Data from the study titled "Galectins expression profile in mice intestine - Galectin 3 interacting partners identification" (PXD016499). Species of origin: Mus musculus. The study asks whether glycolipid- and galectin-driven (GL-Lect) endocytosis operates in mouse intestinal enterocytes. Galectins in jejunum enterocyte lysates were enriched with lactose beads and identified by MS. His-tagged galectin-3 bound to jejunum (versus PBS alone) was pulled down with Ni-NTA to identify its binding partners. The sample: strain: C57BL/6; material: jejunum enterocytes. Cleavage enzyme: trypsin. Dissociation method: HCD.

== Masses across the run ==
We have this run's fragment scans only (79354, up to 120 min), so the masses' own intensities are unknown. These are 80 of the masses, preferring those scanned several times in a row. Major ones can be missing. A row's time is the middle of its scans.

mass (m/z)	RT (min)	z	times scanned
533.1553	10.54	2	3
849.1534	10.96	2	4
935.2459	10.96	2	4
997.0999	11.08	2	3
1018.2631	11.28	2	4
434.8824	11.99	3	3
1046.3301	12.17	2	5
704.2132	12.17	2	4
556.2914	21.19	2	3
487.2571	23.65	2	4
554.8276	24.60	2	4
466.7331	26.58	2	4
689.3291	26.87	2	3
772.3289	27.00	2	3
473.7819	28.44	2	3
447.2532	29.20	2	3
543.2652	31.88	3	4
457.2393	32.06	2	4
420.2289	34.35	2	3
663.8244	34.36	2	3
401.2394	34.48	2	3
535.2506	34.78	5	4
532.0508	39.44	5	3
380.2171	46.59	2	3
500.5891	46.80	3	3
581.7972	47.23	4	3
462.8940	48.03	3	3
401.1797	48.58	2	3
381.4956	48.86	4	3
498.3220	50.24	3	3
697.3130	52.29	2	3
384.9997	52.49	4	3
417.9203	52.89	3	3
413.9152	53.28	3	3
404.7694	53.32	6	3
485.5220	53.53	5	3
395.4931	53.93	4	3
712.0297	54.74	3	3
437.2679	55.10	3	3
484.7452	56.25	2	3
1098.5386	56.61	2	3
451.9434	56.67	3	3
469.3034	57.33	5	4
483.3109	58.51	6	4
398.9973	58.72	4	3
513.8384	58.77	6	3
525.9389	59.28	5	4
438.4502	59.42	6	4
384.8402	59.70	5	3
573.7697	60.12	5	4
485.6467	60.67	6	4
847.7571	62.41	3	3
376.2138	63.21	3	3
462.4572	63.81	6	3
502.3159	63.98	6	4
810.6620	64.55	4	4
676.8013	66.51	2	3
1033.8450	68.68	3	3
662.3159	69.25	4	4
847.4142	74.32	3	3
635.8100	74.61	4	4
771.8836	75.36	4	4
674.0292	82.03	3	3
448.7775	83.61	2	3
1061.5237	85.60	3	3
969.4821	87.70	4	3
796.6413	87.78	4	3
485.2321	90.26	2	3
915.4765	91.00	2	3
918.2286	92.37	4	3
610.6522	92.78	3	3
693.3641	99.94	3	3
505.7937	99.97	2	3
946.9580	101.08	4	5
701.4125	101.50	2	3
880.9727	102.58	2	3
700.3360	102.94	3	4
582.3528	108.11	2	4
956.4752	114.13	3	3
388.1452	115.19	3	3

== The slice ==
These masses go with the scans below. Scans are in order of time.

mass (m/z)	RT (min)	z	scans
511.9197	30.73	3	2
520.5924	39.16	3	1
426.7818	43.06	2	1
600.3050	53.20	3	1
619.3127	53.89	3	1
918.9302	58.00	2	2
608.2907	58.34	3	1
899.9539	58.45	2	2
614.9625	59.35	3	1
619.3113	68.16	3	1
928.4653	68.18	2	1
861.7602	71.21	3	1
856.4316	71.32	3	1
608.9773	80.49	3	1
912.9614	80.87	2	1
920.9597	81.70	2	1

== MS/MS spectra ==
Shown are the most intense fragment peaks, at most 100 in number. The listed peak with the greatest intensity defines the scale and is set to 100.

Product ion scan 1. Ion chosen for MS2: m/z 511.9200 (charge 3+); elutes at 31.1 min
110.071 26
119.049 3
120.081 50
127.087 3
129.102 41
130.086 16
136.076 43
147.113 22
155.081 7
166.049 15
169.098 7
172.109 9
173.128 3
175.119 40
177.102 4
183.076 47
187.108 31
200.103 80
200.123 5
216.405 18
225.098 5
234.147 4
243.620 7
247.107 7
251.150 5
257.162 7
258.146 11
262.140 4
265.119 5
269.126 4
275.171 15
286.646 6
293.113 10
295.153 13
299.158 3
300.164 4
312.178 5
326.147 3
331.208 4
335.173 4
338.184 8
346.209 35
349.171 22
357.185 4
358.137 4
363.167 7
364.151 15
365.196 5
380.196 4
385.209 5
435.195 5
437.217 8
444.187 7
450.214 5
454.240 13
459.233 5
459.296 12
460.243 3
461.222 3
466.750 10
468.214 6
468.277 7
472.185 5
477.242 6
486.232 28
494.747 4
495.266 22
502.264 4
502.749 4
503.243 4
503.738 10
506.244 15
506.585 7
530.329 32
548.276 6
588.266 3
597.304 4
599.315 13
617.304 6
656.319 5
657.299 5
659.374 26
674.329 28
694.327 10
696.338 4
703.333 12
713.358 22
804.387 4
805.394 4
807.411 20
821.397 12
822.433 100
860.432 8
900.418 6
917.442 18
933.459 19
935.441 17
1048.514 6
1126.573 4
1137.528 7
Top hit: KGPNGYGFNLHSDK, probability 0.99
Assigned peaks: imm. H = 110.07; imm. F = 120.08; y1-H2O = 129.10; y1-NH3 = 130.09; imm. Y = 136.08; y1 = 147.11; b2-NH3 = 169.10; y4^2 = 243.62; y2 = 262.14; GPN internal = 269.13; y5^2 = 300.16; GPNG internal = 326.15; LHS internal = 338.18; y3 = 349.17; y6^2 = 357.19; NLH internal = 365.20; b4-NH3 = 380.20; b5-NH3 = 437.22; y8-H2O^2 = 450.21; b5 = 454.24; y8^2 = 459.23; b9^2 = 468.21; y4 = 486.23; precursor-NH3^3 = 506.24; y5 = 599.32; b6 = 617.30; b7-H2O = 656.32; b7-NH3 = 657.30; b7 = 674.33; b13^2 = 694.33; y6-NH3 = 696.34; y13^2 = 703.33; y6 = 713.36; b8 = 821.40; y7 = 860.43; y8-NH3 = 900.42; y8 = 917.44; b9 = 935.44; b10 = 1048.51; y10 = 1137.53
Likely co-fragmented peptide: AQYEALAQK, 2+, precursor 511.27. Ions: b2 = 200.10; y2 = 275.17; y3 = 346.21; b3 = 363.17; y4 = 459.30; y5 = 530.33; y6 = 659.37; y7 = 822.43

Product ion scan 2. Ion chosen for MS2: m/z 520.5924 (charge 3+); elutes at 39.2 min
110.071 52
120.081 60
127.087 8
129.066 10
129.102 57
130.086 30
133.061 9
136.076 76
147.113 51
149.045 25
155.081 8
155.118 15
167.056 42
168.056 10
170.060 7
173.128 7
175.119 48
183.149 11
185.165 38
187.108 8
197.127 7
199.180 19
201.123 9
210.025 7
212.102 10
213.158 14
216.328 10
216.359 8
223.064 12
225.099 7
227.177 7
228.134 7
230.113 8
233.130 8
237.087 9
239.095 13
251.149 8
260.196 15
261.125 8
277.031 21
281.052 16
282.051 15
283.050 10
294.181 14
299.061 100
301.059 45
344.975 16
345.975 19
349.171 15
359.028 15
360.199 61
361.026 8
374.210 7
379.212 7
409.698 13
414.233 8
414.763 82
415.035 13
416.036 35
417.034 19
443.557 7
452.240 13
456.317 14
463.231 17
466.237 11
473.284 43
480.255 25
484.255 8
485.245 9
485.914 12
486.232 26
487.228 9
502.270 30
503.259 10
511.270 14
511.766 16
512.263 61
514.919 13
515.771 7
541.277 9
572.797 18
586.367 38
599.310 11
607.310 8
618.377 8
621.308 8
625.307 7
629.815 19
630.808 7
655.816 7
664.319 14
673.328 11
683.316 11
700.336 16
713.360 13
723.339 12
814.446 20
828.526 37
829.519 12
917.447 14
Compared with scan 1, the neutral mass is about 26.02 Da heavier. The peaks in common include scan 1's y1, y3, y4, y5, y6 and y8. Moved by the same mass: scan 1's b5 to 480.26, b7 to 700.34.
Top hit: [Delta:H(2)C(2)]-KGPNGYGFNLHSDK, probability 0.80 or something else, probability 0.20
Assigned peaks: imm. H = 110.07; imm. F = 120.08; y1-H2O = 129.10; y1-NH3 = 130.09; imm. Y = 136.08; y1 = 147.11; b1 = 155.12; y3 = 349.17; b5-NH3 = 463.23; b5 = 480.26; y4 = 486.23; FNLH internal = 512.26; precursor-NH3^3 = 514.92; y5 = 599.31; b6-H2O = 625.31; b7-NH3 = 683.32; b7 = 700.34; y6 = 713.36; y8 = 917.45

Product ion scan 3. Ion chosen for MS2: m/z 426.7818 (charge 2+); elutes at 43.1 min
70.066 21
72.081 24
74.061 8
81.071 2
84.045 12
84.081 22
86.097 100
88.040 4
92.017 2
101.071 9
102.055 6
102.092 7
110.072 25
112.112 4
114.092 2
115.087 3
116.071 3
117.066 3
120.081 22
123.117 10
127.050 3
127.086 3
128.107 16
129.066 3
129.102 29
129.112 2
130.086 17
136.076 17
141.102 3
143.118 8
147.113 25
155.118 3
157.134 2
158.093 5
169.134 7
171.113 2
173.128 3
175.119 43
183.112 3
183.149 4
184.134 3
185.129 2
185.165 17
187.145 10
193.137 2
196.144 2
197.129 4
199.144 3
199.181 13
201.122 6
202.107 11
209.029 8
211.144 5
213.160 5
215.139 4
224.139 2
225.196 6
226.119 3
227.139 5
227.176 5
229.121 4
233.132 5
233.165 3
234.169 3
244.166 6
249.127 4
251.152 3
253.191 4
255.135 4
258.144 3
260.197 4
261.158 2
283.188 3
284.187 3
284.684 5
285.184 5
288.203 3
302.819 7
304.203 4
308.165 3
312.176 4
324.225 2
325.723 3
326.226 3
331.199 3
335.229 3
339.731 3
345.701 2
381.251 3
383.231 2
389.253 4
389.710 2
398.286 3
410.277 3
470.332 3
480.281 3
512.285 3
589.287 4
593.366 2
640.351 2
Top hit: [Delta:H(2)C(2)]-IDKPILK, probability 0.40 or something else, probability 0.60
Assigned peaks: imm. P = 70.07; imm. K-NH3 = 84.08; imm. L/I = 86.10; imm. D = 88.04; a1 = 112.11; y1-H2O = 129.10; y1-NH3 = 130.09; y1 = 147.11; a2 = 227.14; b2 = 255.14; y2 = 260.20; b3 = 383.23; y4 = 470.33; b4 = 480.28; b5 = 593.37

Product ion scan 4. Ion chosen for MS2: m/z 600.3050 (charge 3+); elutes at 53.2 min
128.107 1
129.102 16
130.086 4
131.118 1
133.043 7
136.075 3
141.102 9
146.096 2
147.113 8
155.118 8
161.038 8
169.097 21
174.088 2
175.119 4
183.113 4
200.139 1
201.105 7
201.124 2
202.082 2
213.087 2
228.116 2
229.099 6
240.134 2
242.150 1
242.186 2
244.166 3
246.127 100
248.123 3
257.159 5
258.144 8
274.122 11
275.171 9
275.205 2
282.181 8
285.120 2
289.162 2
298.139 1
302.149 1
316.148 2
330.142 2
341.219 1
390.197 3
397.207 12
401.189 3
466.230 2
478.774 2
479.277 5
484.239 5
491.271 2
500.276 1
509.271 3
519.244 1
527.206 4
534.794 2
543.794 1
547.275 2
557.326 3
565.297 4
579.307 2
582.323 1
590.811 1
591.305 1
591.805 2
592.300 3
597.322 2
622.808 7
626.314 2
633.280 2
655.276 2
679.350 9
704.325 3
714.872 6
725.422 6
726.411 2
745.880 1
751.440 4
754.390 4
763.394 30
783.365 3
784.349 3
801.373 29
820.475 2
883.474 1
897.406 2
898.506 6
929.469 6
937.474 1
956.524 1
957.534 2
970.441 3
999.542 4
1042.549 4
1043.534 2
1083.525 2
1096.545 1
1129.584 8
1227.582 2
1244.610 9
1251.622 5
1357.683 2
Top hit: C[Carbamidomethyl]IPALDSLKPANEDQK, probability 0.99
Assigned peaks: y1-H2O = 129.10; y1-NH3 = 130.09; a1 = 133.04; PA-CO internal = 141.10; y1 = 147.11; PA internal = 169.10; SL-H2O internal = 183.11; SL internal = 201.12; LK internal = 242.19; a2 = 246.13; y2-H2O = 257.16; y2-NH3 = 258.14; b2 = 274.12; y2 = 275.17; IPA internal = 282.18; LDS-H2O internal = 298.14; LDS internal = 316.15; y3 = 390.20; PALD internal = 397.21; y7^2 = 401.19; PALDS internal = 484.24; y4 = 519.24; PANED internal = 527.21; y10^2 = 565.30; PALDSL internal = 597.32; y11^2 = 622.81; y5 = 633.28; y12^2 = 679.35; y6 = 704.33; y13^2 = 714.87; y14-H2O^2 = 754.39; y14^2 = 763.39; y7-H2O = 783.37; y7-NH3 = 784.35; y7 = 801.37; y8 = 929.47; y9 = 1042.55; y10 = 1129.58; y11-NH3 = 1227.58; y11 = 1244.61; y12 = 1357.68

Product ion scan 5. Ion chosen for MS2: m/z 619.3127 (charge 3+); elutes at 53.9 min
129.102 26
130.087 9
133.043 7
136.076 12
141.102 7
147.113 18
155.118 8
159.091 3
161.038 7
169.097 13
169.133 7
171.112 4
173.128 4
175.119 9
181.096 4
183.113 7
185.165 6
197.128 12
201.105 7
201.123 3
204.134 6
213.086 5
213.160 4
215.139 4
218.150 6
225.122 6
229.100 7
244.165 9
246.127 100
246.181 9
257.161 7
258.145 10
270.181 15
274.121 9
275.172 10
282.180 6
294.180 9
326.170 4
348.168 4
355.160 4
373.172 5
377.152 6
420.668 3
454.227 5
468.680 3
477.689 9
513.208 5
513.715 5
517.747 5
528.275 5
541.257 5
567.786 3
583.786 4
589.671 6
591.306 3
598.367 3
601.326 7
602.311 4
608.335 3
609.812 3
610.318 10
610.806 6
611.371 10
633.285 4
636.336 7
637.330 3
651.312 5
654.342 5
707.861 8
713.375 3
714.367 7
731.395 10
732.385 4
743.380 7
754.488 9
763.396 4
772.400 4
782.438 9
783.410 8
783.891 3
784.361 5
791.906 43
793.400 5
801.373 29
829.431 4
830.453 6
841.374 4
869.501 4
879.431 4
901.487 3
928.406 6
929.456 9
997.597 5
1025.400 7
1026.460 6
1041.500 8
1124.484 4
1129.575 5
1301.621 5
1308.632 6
Compared with scan 4, the neutral mass is about 57.02 Da heavier. Shared peaks include scan 4's b2, y1, y2, y5, y7, y8 and y10. Moved by the same mass, divided by the ion's charge: scan 4's y11 to 1301.62, y11^2 to 651.31, y12^2 to 707.86, y13^2 to 743.38, y14^2 to 791.91.
Top hit: C[Carbamidomethyl]IPALD[Carbamidomethyl]SLKPANEDQK, probability 0.85 or something else, probability 0.15
Assigned peaks: y1-H2O = 129.10; y1-NH3 = 130.09; a1 = 133.04; y1 = 147.11; a2 = 246.13; y2-H2O = 257.16; y2-NH3 = 258.15; b2 = 274.12; y2 = 275.17; IPA internal = 282.18; y3-NH3 = 373.17; PALD[Carbamidomethyl] internal = 454.23; b9^2 = 528.28; PALD[Carbamidomethyl]S internal = 541.26; y5 = 633.29; y11^2 = 651.31; PALD[Carbamidomethyl]SL internal = 654.34; y12^2 = 707.86; y13^2 = 743.38; y7-NH3 = 784.36; y14^2 = 791.91; y7 = 801.37; y8 = 929.46; y10 = 1129.58; y11 = 1301.62

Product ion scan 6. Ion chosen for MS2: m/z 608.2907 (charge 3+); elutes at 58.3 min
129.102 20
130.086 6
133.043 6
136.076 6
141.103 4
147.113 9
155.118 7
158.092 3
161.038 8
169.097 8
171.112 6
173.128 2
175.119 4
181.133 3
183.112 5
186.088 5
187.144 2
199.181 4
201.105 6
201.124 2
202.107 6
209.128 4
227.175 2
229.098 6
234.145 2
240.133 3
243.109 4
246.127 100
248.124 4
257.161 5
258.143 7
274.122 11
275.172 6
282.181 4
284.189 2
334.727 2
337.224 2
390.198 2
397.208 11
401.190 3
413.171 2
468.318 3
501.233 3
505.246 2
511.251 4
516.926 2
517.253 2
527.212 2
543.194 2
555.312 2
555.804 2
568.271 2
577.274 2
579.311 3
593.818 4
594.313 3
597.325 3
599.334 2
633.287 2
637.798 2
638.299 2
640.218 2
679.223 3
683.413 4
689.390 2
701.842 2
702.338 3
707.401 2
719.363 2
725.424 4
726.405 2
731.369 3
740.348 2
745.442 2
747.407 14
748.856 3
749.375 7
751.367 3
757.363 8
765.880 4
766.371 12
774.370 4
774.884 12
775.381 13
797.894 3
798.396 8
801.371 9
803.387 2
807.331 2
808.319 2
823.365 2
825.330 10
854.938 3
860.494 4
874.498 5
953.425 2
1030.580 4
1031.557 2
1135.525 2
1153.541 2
Relative to scan 4, the neutral mass is about 23.96 Da heavier. The peaks in common include scan 4's b2, y1, y2 and y3. Shifted by that mass, divided by the ion's charge: scan 4's y4 to 543.19, y7 to 825.33, y7^2 to 413.17, y8 to 953.43, y10 to 1153.54.
Top hit: C[Carbamidomethyl]IPALDSLKPANEDQK, carrying an aluminium ion in place of three protons (+23.958 Da) at an undetermined site, probability 0.90
Assigned peaks: y1-H2O = 129.10; y1-NH3 = 130.09; a1 = 133.04; y1 = 147.11; a2 = 246.13; y2-H2O = 257.16; y2-NH3 = 258.14; b2 = 274.12; y2 = 275.17; IPA internal = 282.18; y3 = 390.20; PALD internal = 397.21; y7^2 = 413.17; y14^3 = 517.25; y4 = 543.19; y10-H2O^2 = 568.27; y10^2 = 577.27; PALDSL internal = 597.33; y5-NH3 = 640.22; PANE[Cation:Al]DQ internal = 679.22; b7 = 757.36; y14-H2O^2 = 766.37; y14^2 = 775.38; y7-H2O = 807.33; y7 = 825.33; y8 = 953.43; y10-H2O = 1135.53; y10 = 1153.54

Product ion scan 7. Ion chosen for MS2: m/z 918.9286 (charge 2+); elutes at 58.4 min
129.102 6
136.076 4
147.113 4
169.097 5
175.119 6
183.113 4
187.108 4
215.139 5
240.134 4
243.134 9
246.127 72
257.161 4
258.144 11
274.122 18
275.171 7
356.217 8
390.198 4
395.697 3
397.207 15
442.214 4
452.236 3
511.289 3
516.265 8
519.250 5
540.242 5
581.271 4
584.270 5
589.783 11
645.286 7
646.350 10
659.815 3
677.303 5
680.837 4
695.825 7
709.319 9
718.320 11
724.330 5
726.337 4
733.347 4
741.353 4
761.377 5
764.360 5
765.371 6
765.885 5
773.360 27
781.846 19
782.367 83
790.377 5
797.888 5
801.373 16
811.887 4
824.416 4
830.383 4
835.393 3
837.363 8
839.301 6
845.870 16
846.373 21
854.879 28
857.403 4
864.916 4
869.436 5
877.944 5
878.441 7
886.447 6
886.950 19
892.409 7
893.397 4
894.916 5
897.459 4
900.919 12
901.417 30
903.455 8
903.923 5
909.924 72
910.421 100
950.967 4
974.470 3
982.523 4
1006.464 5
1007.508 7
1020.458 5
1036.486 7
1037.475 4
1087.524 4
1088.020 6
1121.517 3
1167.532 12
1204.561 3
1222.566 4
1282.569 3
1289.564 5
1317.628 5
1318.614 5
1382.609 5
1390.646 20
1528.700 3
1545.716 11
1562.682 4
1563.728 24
Top hit: no confident match

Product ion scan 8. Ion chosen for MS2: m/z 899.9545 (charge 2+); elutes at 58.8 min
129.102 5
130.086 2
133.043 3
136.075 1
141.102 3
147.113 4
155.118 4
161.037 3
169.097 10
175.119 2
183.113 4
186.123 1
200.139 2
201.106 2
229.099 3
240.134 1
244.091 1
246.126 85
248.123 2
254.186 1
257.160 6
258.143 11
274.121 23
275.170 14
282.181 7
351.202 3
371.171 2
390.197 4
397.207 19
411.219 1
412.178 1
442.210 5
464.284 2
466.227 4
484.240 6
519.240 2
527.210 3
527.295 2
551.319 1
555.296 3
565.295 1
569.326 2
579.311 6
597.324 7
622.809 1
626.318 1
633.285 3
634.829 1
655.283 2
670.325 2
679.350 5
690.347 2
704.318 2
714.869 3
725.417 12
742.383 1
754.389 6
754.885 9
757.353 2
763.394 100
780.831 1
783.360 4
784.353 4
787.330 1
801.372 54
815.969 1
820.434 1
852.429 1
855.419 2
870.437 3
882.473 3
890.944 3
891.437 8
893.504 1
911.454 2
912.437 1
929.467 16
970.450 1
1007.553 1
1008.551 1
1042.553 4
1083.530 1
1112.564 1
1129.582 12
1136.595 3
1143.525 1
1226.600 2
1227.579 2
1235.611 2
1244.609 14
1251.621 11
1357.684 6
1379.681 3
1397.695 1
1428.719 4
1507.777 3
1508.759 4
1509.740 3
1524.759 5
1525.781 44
The same neutral mass as scan 4, in a different charge state, but 6 min later. The peaks in common include that scan's y10, y10^2, y11, y11^2, y12, y12^2, y13^2 and y14^2.
Top hit: C[Carbamidomethyl]IPALDSLKPANEDQK, probability 0.99
Assigned peaks: y1-H2O = 129.10; y1-NH3 = 130.09; a1 = 133.04; PA-CO internal = 141.10; y1 = 147.11; PA internal = 169.10; NE internal = 244.09; a2 = 246.13; y2-H2O = 257.16; y2-NH3 = 258.14; b2 = 274.12; y2 = 275.17; IPA internal = 282.18; b3 = 371.17; y3 = 390.20; PALD internal = 397.21; b4 = 442.21; PALDS internal = 484.24; y4 = 519.24; PANED internal = 527.21; b5 = 555.30; y10^2 = 565.30; PALDSL internal = 597.32; y11^2 = 622.81; y5 = 633.29; b6 = 670.33; y12^2 = 679.35; y6 = 704.32; y13^2 = 714.87; y14-H2O^2 = 754.39; y14-NH3^2 = 754.89; b7 = 757.35; y14^2 = 763.39; y7-H2O = 783.36; y7 = 801.37; b8-H2O = 852.43; b8 = 870.44; precursor-H2O^2 = 890.94; precursor-NH3^2 = 891.44; y8-H2O = 911.45; y8-NH3 = 912.44; y8 = 929.47; y9 = 1042.55; y10-NH3 = 1112.56; y10 = 1129.58; y11-H2O = 1226.60; y11-NH3 = 1227.58; y11 = 1244.61; y12 = 1357.68; y13 = 1428.72; y14-H2O = 1507.78; y14-NH3 = 1508.76; y14 = 1525.78

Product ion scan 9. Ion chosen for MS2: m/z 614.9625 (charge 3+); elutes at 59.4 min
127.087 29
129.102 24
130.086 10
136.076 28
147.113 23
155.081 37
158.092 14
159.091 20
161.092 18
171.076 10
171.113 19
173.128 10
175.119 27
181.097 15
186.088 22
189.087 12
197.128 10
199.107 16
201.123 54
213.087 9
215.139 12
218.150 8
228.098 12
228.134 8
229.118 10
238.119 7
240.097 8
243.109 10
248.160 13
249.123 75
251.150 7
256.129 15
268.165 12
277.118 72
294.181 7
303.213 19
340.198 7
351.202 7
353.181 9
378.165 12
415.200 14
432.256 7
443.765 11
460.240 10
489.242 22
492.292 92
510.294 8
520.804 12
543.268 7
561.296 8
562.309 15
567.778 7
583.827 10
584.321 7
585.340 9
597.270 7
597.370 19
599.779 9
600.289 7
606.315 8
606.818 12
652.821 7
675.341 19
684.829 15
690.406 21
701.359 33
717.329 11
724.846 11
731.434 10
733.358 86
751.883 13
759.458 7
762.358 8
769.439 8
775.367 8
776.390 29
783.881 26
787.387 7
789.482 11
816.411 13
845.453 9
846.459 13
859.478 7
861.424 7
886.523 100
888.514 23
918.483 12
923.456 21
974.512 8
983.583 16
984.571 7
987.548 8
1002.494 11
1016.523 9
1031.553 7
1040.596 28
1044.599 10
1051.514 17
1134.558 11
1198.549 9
Top hit: FETPGIM[Oxidation]QFTNEEKR, probability 0.99
Assigned peaks: y1-NH3 = 158.09; y1 = 175.12; TPG-H2O internal = 238.12; a2 = 249.12; TPG internal = 256.13; PGI internal = 268.17; b2 = 277.12; y2 = 303.21; b3 = 378.17; PGIM[Oxidation] internal = 415.20; y3 = 432.26; y12^3 = 489.24; y4 = 561.30; y9-CH4SO^2 = 567.78; y9^2 = 599.78; y5 = 675.34; y11^2 = 684.83; y12-CH4SO^2 = 701.36; y12-NH3^2 = 724.85; y12^2 = 733.36; y13-CH4SO^2 = 751.88; y13-NH3^2 = 775.37; y6 = 776.39; y13^2 = 783.88; y7 = 923.46; y8 = 1051.51; y9-CH4SO = 1134.56; y9 = 1198.55

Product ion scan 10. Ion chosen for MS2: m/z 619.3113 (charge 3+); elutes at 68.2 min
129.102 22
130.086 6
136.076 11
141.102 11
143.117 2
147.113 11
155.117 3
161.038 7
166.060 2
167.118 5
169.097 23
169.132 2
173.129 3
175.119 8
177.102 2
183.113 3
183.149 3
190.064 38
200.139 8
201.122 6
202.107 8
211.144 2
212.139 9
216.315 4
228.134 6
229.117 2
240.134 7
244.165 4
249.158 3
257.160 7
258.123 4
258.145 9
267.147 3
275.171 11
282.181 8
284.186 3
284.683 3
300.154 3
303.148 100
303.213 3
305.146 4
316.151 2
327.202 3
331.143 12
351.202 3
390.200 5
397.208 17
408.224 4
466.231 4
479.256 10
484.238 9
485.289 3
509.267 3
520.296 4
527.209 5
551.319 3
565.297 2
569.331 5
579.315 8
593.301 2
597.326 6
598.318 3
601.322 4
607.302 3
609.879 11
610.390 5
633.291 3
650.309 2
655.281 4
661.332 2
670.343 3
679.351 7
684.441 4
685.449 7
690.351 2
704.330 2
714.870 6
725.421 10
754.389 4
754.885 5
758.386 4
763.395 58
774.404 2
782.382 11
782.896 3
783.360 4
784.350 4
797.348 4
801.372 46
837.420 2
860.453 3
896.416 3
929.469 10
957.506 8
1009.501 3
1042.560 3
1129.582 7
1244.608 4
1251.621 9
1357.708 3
The same precursor as scan 5, but 14 min later. A modification may sit on another residue here, which would move the fragments between the two sites. Shared peaks include scan 5's y1, y2, y5, y7, y8 and y10.
Top hit: [Carbamidomethyl]-C[Carbamidomethyl]IPALDSLKPANEDQK, probability 0.60 or something else, probability 0.40
Assigned peaks: y1-H2O = 129.10; y1-NH3 = 130.09; PA-CO internal = 141.10; y1 = 147.11; PA internal = 169.10; SL-CO internal = 173.13; SL-H2O internal = 183.11; IP-CO internal = 183.15; a1 = 190.06; SL internal = 201.12; IP internal = 211.14; LD internal = 229.12; y2-H2O = 257.16; y2-NH3 = 258.15; y2 = 275.17; IPA internal = 282.18; ALD internal = 300.15; a2 = 303.15; LDS internal = 316.15; b2 = 331.14; y3 = 390.20; PALD internal = 397.21; PALDS internal = 484.24; y14^3 = 509.27; PANED internal = 527.21; y10^2 = 565.30; PALDSL internal = 597.33; y5 = 633.29; y12-H2O^2 = 670.34; y12^2 = 679.35; y6 = 704.33; y13^2 = 714.87; y14-H2O^2 = 754.39; y14-NH3^2 = 754.89; y14^2 = 763.40; b14-H2O^2 = 782.38; y7-H2O = 783.36; y7-NH3 = 784.35; y7 = 801.37; y8 = 929.47; y9 = 1042.56; y10 = 1129.58; y11 = 1244.61; y12 = 1357.71

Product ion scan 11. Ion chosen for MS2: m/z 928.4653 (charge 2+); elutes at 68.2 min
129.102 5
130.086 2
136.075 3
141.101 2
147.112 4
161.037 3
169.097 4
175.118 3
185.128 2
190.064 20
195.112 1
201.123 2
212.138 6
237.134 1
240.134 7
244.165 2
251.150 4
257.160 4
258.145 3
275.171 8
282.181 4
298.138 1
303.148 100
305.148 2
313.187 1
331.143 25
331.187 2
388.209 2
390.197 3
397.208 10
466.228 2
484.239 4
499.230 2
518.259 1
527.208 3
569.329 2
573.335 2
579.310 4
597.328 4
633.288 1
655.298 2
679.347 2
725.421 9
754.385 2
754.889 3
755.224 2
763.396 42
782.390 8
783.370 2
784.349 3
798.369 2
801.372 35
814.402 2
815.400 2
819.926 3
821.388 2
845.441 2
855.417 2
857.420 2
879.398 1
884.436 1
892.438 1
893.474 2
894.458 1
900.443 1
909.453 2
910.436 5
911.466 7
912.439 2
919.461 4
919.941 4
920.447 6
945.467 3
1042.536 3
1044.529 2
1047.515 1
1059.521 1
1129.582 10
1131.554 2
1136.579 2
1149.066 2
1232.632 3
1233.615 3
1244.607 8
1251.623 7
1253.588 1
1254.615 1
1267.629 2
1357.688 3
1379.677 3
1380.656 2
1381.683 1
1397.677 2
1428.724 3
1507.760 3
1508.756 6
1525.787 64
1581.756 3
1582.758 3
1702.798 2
The same neutral mass as scan 5, in a different charge state, but 14 min later. A modification may sit on another residue here, which would move the fragments between the two sites. Shared peaks include that scan's y1, y2, y5, y7 and y10.
Top hit: [Carbamidomethyl]-C[Carbamidomethyl]IPALDSLKPANEDQK, probability 0.70 or something else, probability 0.30
Assigned peaks: y1-H2O = 129.10; y1-NH3 = 130.09; PA-CO internal = 141.10; y1 = 147.11; PA internal = 169.10; AL internal = 185.13; a1 = 190.06; SL internal = 201.12; y2-H2O = 257.16; y2-NH3 = 258.15; y2 = 275.17; IPA internal = 282.18; a2 = 303.15; b2 = 331.14; y3 = 390.20; PALD internal = 397.21; PALDS internal = 484.24; b4 = 499.23; PANED internal = 527.21; y5 = 633.29; y12^2 = 679.35; y14-H2O^2 = 754.39; y14-NH3^2 = 754.89; y14^2 = 763.40; y7-H2O = 783.37; y7-NH3 = 784.35; y7 = 801.37; y15^2 = 819.93; b15^2 = 855.42; b8-H2O = 909.45; y8-H2O = 911.47; y8-NH3 = 912.44; precursor-H2O^2 = 919.46; precursor-NH3^2 = 919.94; precursor-NH3^2 isotope = 920.45; y9 = 1042.54; y10 = 1129.58; y11 = 1244.61; y12 = 1357.69; y13 = 1428.72; y14-H2O = 1507.76; y14-NH3 = 1508.76; y14 = 1525.79; b14 = 1581.76; b14 isotope = 1582.76

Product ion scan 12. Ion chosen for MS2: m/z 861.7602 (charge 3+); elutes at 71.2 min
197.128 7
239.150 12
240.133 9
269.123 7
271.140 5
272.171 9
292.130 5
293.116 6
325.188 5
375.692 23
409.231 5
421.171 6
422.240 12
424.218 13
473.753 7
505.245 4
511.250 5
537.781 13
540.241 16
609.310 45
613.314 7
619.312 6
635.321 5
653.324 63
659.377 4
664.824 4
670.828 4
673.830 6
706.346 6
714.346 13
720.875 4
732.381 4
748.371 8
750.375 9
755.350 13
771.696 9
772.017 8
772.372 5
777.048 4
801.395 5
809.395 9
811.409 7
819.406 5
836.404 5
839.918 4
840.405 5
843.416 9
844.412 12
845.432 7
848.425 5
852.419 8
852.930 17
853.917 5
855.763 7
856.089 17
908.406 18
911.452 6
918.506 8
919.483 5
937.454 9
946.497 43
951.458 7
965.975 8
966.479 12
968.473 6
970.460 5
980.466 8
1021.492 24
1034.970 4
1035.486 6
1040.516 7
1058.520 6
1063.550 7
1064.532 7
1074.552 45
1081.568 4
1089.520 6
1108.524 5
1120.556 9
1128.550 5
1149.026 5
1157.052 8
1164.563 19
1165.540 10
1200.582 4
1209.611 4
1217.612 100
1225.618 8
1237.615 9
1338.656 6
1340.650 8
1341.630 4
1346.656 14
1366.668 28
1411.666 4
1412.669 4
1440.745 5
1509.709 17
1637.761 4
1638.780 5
Top hit: unknown

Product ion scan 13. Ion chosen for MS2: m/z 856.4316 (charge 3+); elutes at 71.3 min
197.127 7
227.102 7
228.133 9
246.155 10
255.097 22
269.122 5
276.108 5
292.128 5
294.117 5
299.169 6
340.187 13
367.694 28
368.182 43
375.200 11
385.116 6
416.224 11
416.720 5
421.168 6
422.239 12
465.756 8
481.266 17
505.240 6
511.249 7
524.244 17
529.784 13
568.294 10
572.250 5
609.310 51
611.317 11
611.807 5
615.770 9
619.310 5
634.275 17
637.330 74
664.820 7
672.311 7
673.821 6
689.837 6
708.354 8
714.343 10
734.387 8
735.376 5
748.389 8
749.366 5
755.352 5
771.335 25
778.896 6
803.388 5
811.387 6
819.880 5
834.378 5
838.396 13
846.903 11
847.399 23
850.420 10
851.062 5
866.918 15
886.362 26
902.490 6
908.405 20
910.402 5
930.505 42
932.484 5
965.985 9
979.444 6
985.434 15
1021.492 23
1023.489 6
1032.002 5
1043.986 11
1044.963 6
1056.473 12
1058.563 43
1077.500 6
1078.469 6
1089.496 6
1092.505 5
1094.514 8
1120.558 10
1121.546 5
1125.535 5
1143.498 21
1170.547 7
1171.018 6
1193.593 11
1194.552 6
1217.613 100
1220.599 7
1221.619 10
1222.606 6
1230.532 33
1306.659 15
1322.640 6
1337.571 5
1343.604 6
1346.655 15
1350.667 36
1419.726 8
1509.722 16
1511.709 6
Top hit: unidentified

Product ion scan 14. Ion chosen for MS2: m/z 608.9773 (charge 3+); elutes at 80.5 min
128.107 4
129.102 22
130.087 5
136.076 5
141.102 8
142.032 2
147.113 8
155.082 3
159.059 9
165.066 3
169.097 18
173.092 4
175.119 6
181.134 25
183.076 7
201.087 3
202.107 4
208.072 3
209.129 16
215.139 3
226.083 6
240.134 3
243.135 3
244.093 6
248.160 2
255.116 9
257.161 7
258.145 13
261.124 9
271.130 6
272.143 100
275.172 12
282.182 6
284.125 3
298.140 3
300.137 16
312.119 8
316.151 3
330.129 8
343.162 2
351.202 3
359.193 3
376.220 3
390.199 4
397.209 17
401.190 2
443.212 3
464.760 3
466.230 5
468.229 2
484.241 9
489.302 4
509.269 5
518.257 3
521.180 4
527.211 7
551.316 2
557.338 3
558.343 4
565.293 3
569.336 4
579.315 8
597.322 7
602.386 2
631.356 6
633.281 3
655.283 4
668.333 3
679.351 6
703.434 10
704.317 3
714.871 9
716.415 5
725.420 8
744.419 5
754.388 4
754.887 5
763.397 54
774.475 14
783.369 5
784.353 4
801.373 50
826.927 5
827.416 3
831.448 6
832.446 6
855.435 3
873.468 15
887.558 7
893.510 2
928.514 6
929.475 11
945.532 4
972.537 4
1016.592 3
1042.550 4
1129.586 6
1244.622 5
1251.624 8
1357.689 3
Against scan 8, the neutral mass is about 26.02 Da heavier. Shared peaks include that scan's y9, y10, y10^2, y11, y12, y12^2, y13^2 and y14^2. Moved by the same mass: that scan's b2 to 300.14, b4 to 468.23, b7 to 783.37.
Top hit: [Delta:H(2)C(2)]-C[Carbamidomethyl]IPALDSLKPANEDQK, probability 0.85 or something else, probability 0.15
Assigned peaks: y1-H2O = 129.10; y1-NH3 = 130.09; PA-CO internal = 141.10; y1 = 147.11; a1 = 159.06; PA internal = 169.10; NE-H2O internal = 226.08; NE internal = 244.09; y2-H2O = 257.16; y2-NH3 = 258.15; a2 = 272.14; y2 = 275.17; IPA internal = 282.18; LDS-H2O internal = 298.14; b2 = 300.14; LDS internal = 316.15; y3 = 390.20; PALD internal = 397.21; y7^2 = 401.19; b4 = 468.23; PALDS internal = 484.24; y14^3 = 509.27; PANED internal = 527.21; y10^2 = 565.29; PALDSL internal = 597.32; y5 = 633.28; y12^2 = 679.35; y6 = 704.32; y13^2 = 714.87; y14-H2O^2 = 754.39; y14-NH3^2 = 754.89; y14^2 = 763.40; b7 = 783.37; y7-NH3 = 784.35; y7 = 801.37; y8 = 929.48; y9 = 1042.55; y10 = 1129.59; y11 = 1244.62; y12 = 1357.69

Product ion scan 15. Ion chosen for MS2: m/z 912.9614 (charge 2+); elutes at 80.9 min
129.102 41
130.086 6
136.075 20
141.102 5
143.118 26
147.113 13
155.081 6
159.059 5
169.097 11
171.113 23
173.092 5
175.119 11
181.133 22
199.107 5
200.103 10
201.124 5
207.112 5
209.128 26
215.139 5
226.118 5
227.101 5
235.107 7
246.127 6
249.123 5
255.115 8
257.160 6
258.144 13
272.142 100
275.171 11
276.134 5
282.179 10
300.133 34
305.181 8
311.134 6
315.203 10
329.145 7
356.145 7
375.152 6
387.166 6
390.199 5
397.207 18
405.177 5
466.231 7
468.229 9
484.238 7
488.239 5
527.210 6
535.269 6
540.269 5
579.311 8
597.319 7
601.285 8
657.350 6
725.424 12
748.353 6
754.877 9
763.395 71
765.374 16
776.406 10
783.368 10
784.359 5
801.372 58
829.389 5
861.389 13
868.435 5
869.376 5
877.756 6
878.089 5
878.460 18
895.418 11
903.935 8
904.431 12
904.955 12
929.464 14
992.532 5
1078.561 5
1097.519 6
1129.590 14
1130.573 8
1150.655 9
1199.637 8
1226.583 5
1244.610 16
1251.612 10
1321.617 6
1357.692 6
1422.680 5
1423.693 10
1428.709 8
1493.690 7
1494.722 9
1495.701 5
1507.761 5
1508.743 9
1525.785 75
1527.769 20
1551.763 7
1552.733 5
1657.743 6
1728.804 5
The same neutral mass as scan 14, in a different charge state and at about the same time. Recurring here: that scan's y2, y3, y7, y8, y10, y11, y12 and y14^2.
Top hit: [Delta:H(2)C(2)]-C[Carbamidomethyl]IPALDSLKPANEDQK, probability 0.90
Assigned peaks: y1-H2O = 129.10; y1-NH3 = 130.09; PA-CO internal = 141.10; y1 = 147.11; a1 = 159.06; PA internal = 169.10; SL internal = 201.12; y2-H2O = 257.16; y2-NH3 = 258.14; a2 = 272.14; y2 = 275.17; IPA internal = 282.18; b2 = 300.13; y3 = 390.20; PALD internal = 397.21; b4 = 468.23; PALDS internal = 484.24; PANED internal = 527.21; PALDSL internal = 597.32; y14-NH3^2 = 754.88; y14^2 = 763.40; b7 = 783.37; y7 = 801.37; y8 = 929.46; y10 = 1129.59; y11 = 1244.61; y12 = 1357.69; y14-H2O = 1507.76; y14-NH3 = 1508.74; y14 = 1525.79

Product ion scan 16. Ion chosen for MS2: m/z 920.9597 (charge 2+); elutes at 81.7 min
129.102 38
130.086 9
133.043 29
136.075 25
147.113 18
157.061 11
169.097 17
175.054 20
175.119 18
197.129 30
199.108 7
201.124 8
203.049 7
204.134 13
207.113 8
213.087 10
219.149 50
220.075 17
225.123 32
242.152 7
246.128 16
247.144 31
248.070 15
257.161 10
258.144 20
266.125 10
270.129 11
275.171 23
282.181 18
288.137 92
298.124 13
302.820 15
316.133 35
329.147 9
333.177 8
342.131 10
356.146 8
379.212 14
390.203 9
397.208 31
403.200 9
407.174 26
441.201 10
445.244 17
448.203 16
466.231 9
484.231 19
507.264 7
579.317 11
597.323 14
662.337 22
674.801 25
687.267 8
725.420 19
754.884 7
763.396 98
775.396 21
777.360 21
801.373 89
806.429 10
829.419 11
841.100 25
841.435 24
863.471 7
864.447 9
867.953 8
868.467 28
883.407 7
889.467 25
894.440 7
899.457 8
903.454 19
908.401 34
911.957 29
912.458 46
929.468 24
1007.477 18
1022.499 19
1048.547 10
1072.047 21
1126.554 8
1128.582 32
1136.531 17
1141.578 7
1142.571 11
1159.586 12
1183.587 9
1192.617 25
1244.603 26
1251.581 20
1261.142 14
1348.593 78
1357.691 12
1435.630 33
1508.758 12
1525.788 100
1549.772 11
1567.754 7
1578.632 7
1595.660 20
Compared with scan 5, the neutral mass is about 15.01 Da lighter. The peaks in common include scan 5's y1, y2, y7 and y8.
Top hit: [Acetyl]-C[Carbamidomethyl]IPALDSLKPANEDQK, probability 0.90
Assigned peaks: y1-H2O = 129.10; y1-NH3 = 130.09; imm. C(cam) = 133.04; y1 = 147.11; a1 = 175.05; b1 = 203.05; y2-H2O = 257.16; y2-NH3 = 258.14; y2 = 275.17; IPA internal = 282.18; a2 = 288.14; b2-H2O = 298.12; b2 = 316.13; y3 = 390.20; PALD internal = 397.21; PALDSL internal = 597.32; y14-NH3^2 = 754.88; y14^2 = 763.40; y7 = 801.37; b8-H2O = 894.44; precursor-H2O^2 = 911.96; b8 = 912.46; y8 = 929.47; y11 = 1244.60; y12 = 1357.69; y14-NH3 = 1508.76; y14 = 1525.79

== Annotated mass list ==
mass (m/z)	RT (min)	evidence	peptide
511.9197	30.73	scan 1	KGPNGYGFNLHSDK
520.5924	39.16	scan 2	[Delta:H(2)C(2)]-KGPNGYGFNLHSDK (uncertain)
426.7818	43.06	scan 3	[Delta:H(2)C(2)]-IDKPILK (only a guess)
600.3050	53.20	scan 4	C[Carbamidomethyl]IPALDSLKPANEDQK
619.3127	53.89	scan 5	C[Carbamidomethyl]IPALD[Carbamidomethyl]SLKPANEDQK
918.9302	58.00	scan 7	no label
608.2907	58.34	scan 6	C[Carbamidomethyl]IPALDSLKPANEDQK and an aluminium ion in place of three protons (+23.958 Da), position not fixed by the fragments
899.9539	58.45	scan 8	C[Carbamidomethyl]IPALDSLKPANEDQK
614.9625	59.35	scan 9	FETPGIM[Oxidation]QFTNEEKR
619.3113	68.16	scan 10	[Carbamidomethyl]-C[Carbamidomethyl]IPALDSLKPANEDQK (uncertain)
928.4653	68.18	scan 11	[Carbamidomethyl]-C[Carbamidomethyl]IPALDSLKPANEDQK (uncertain)
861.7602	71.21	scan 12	no label
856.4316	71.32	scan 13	no label
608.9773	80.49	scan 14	[Delta:H(2)C(2)]-C[Carbamidomethyl]IPALDSLKPANEDQK
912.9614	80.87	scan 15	[Delta:H(2)C(2)]-C[Carbamidomethyl]IPALDSLKPANEDQK
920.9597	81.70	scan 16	[Acetyl]-C[Carbamidomethyl]IPALDSLKPANEDQK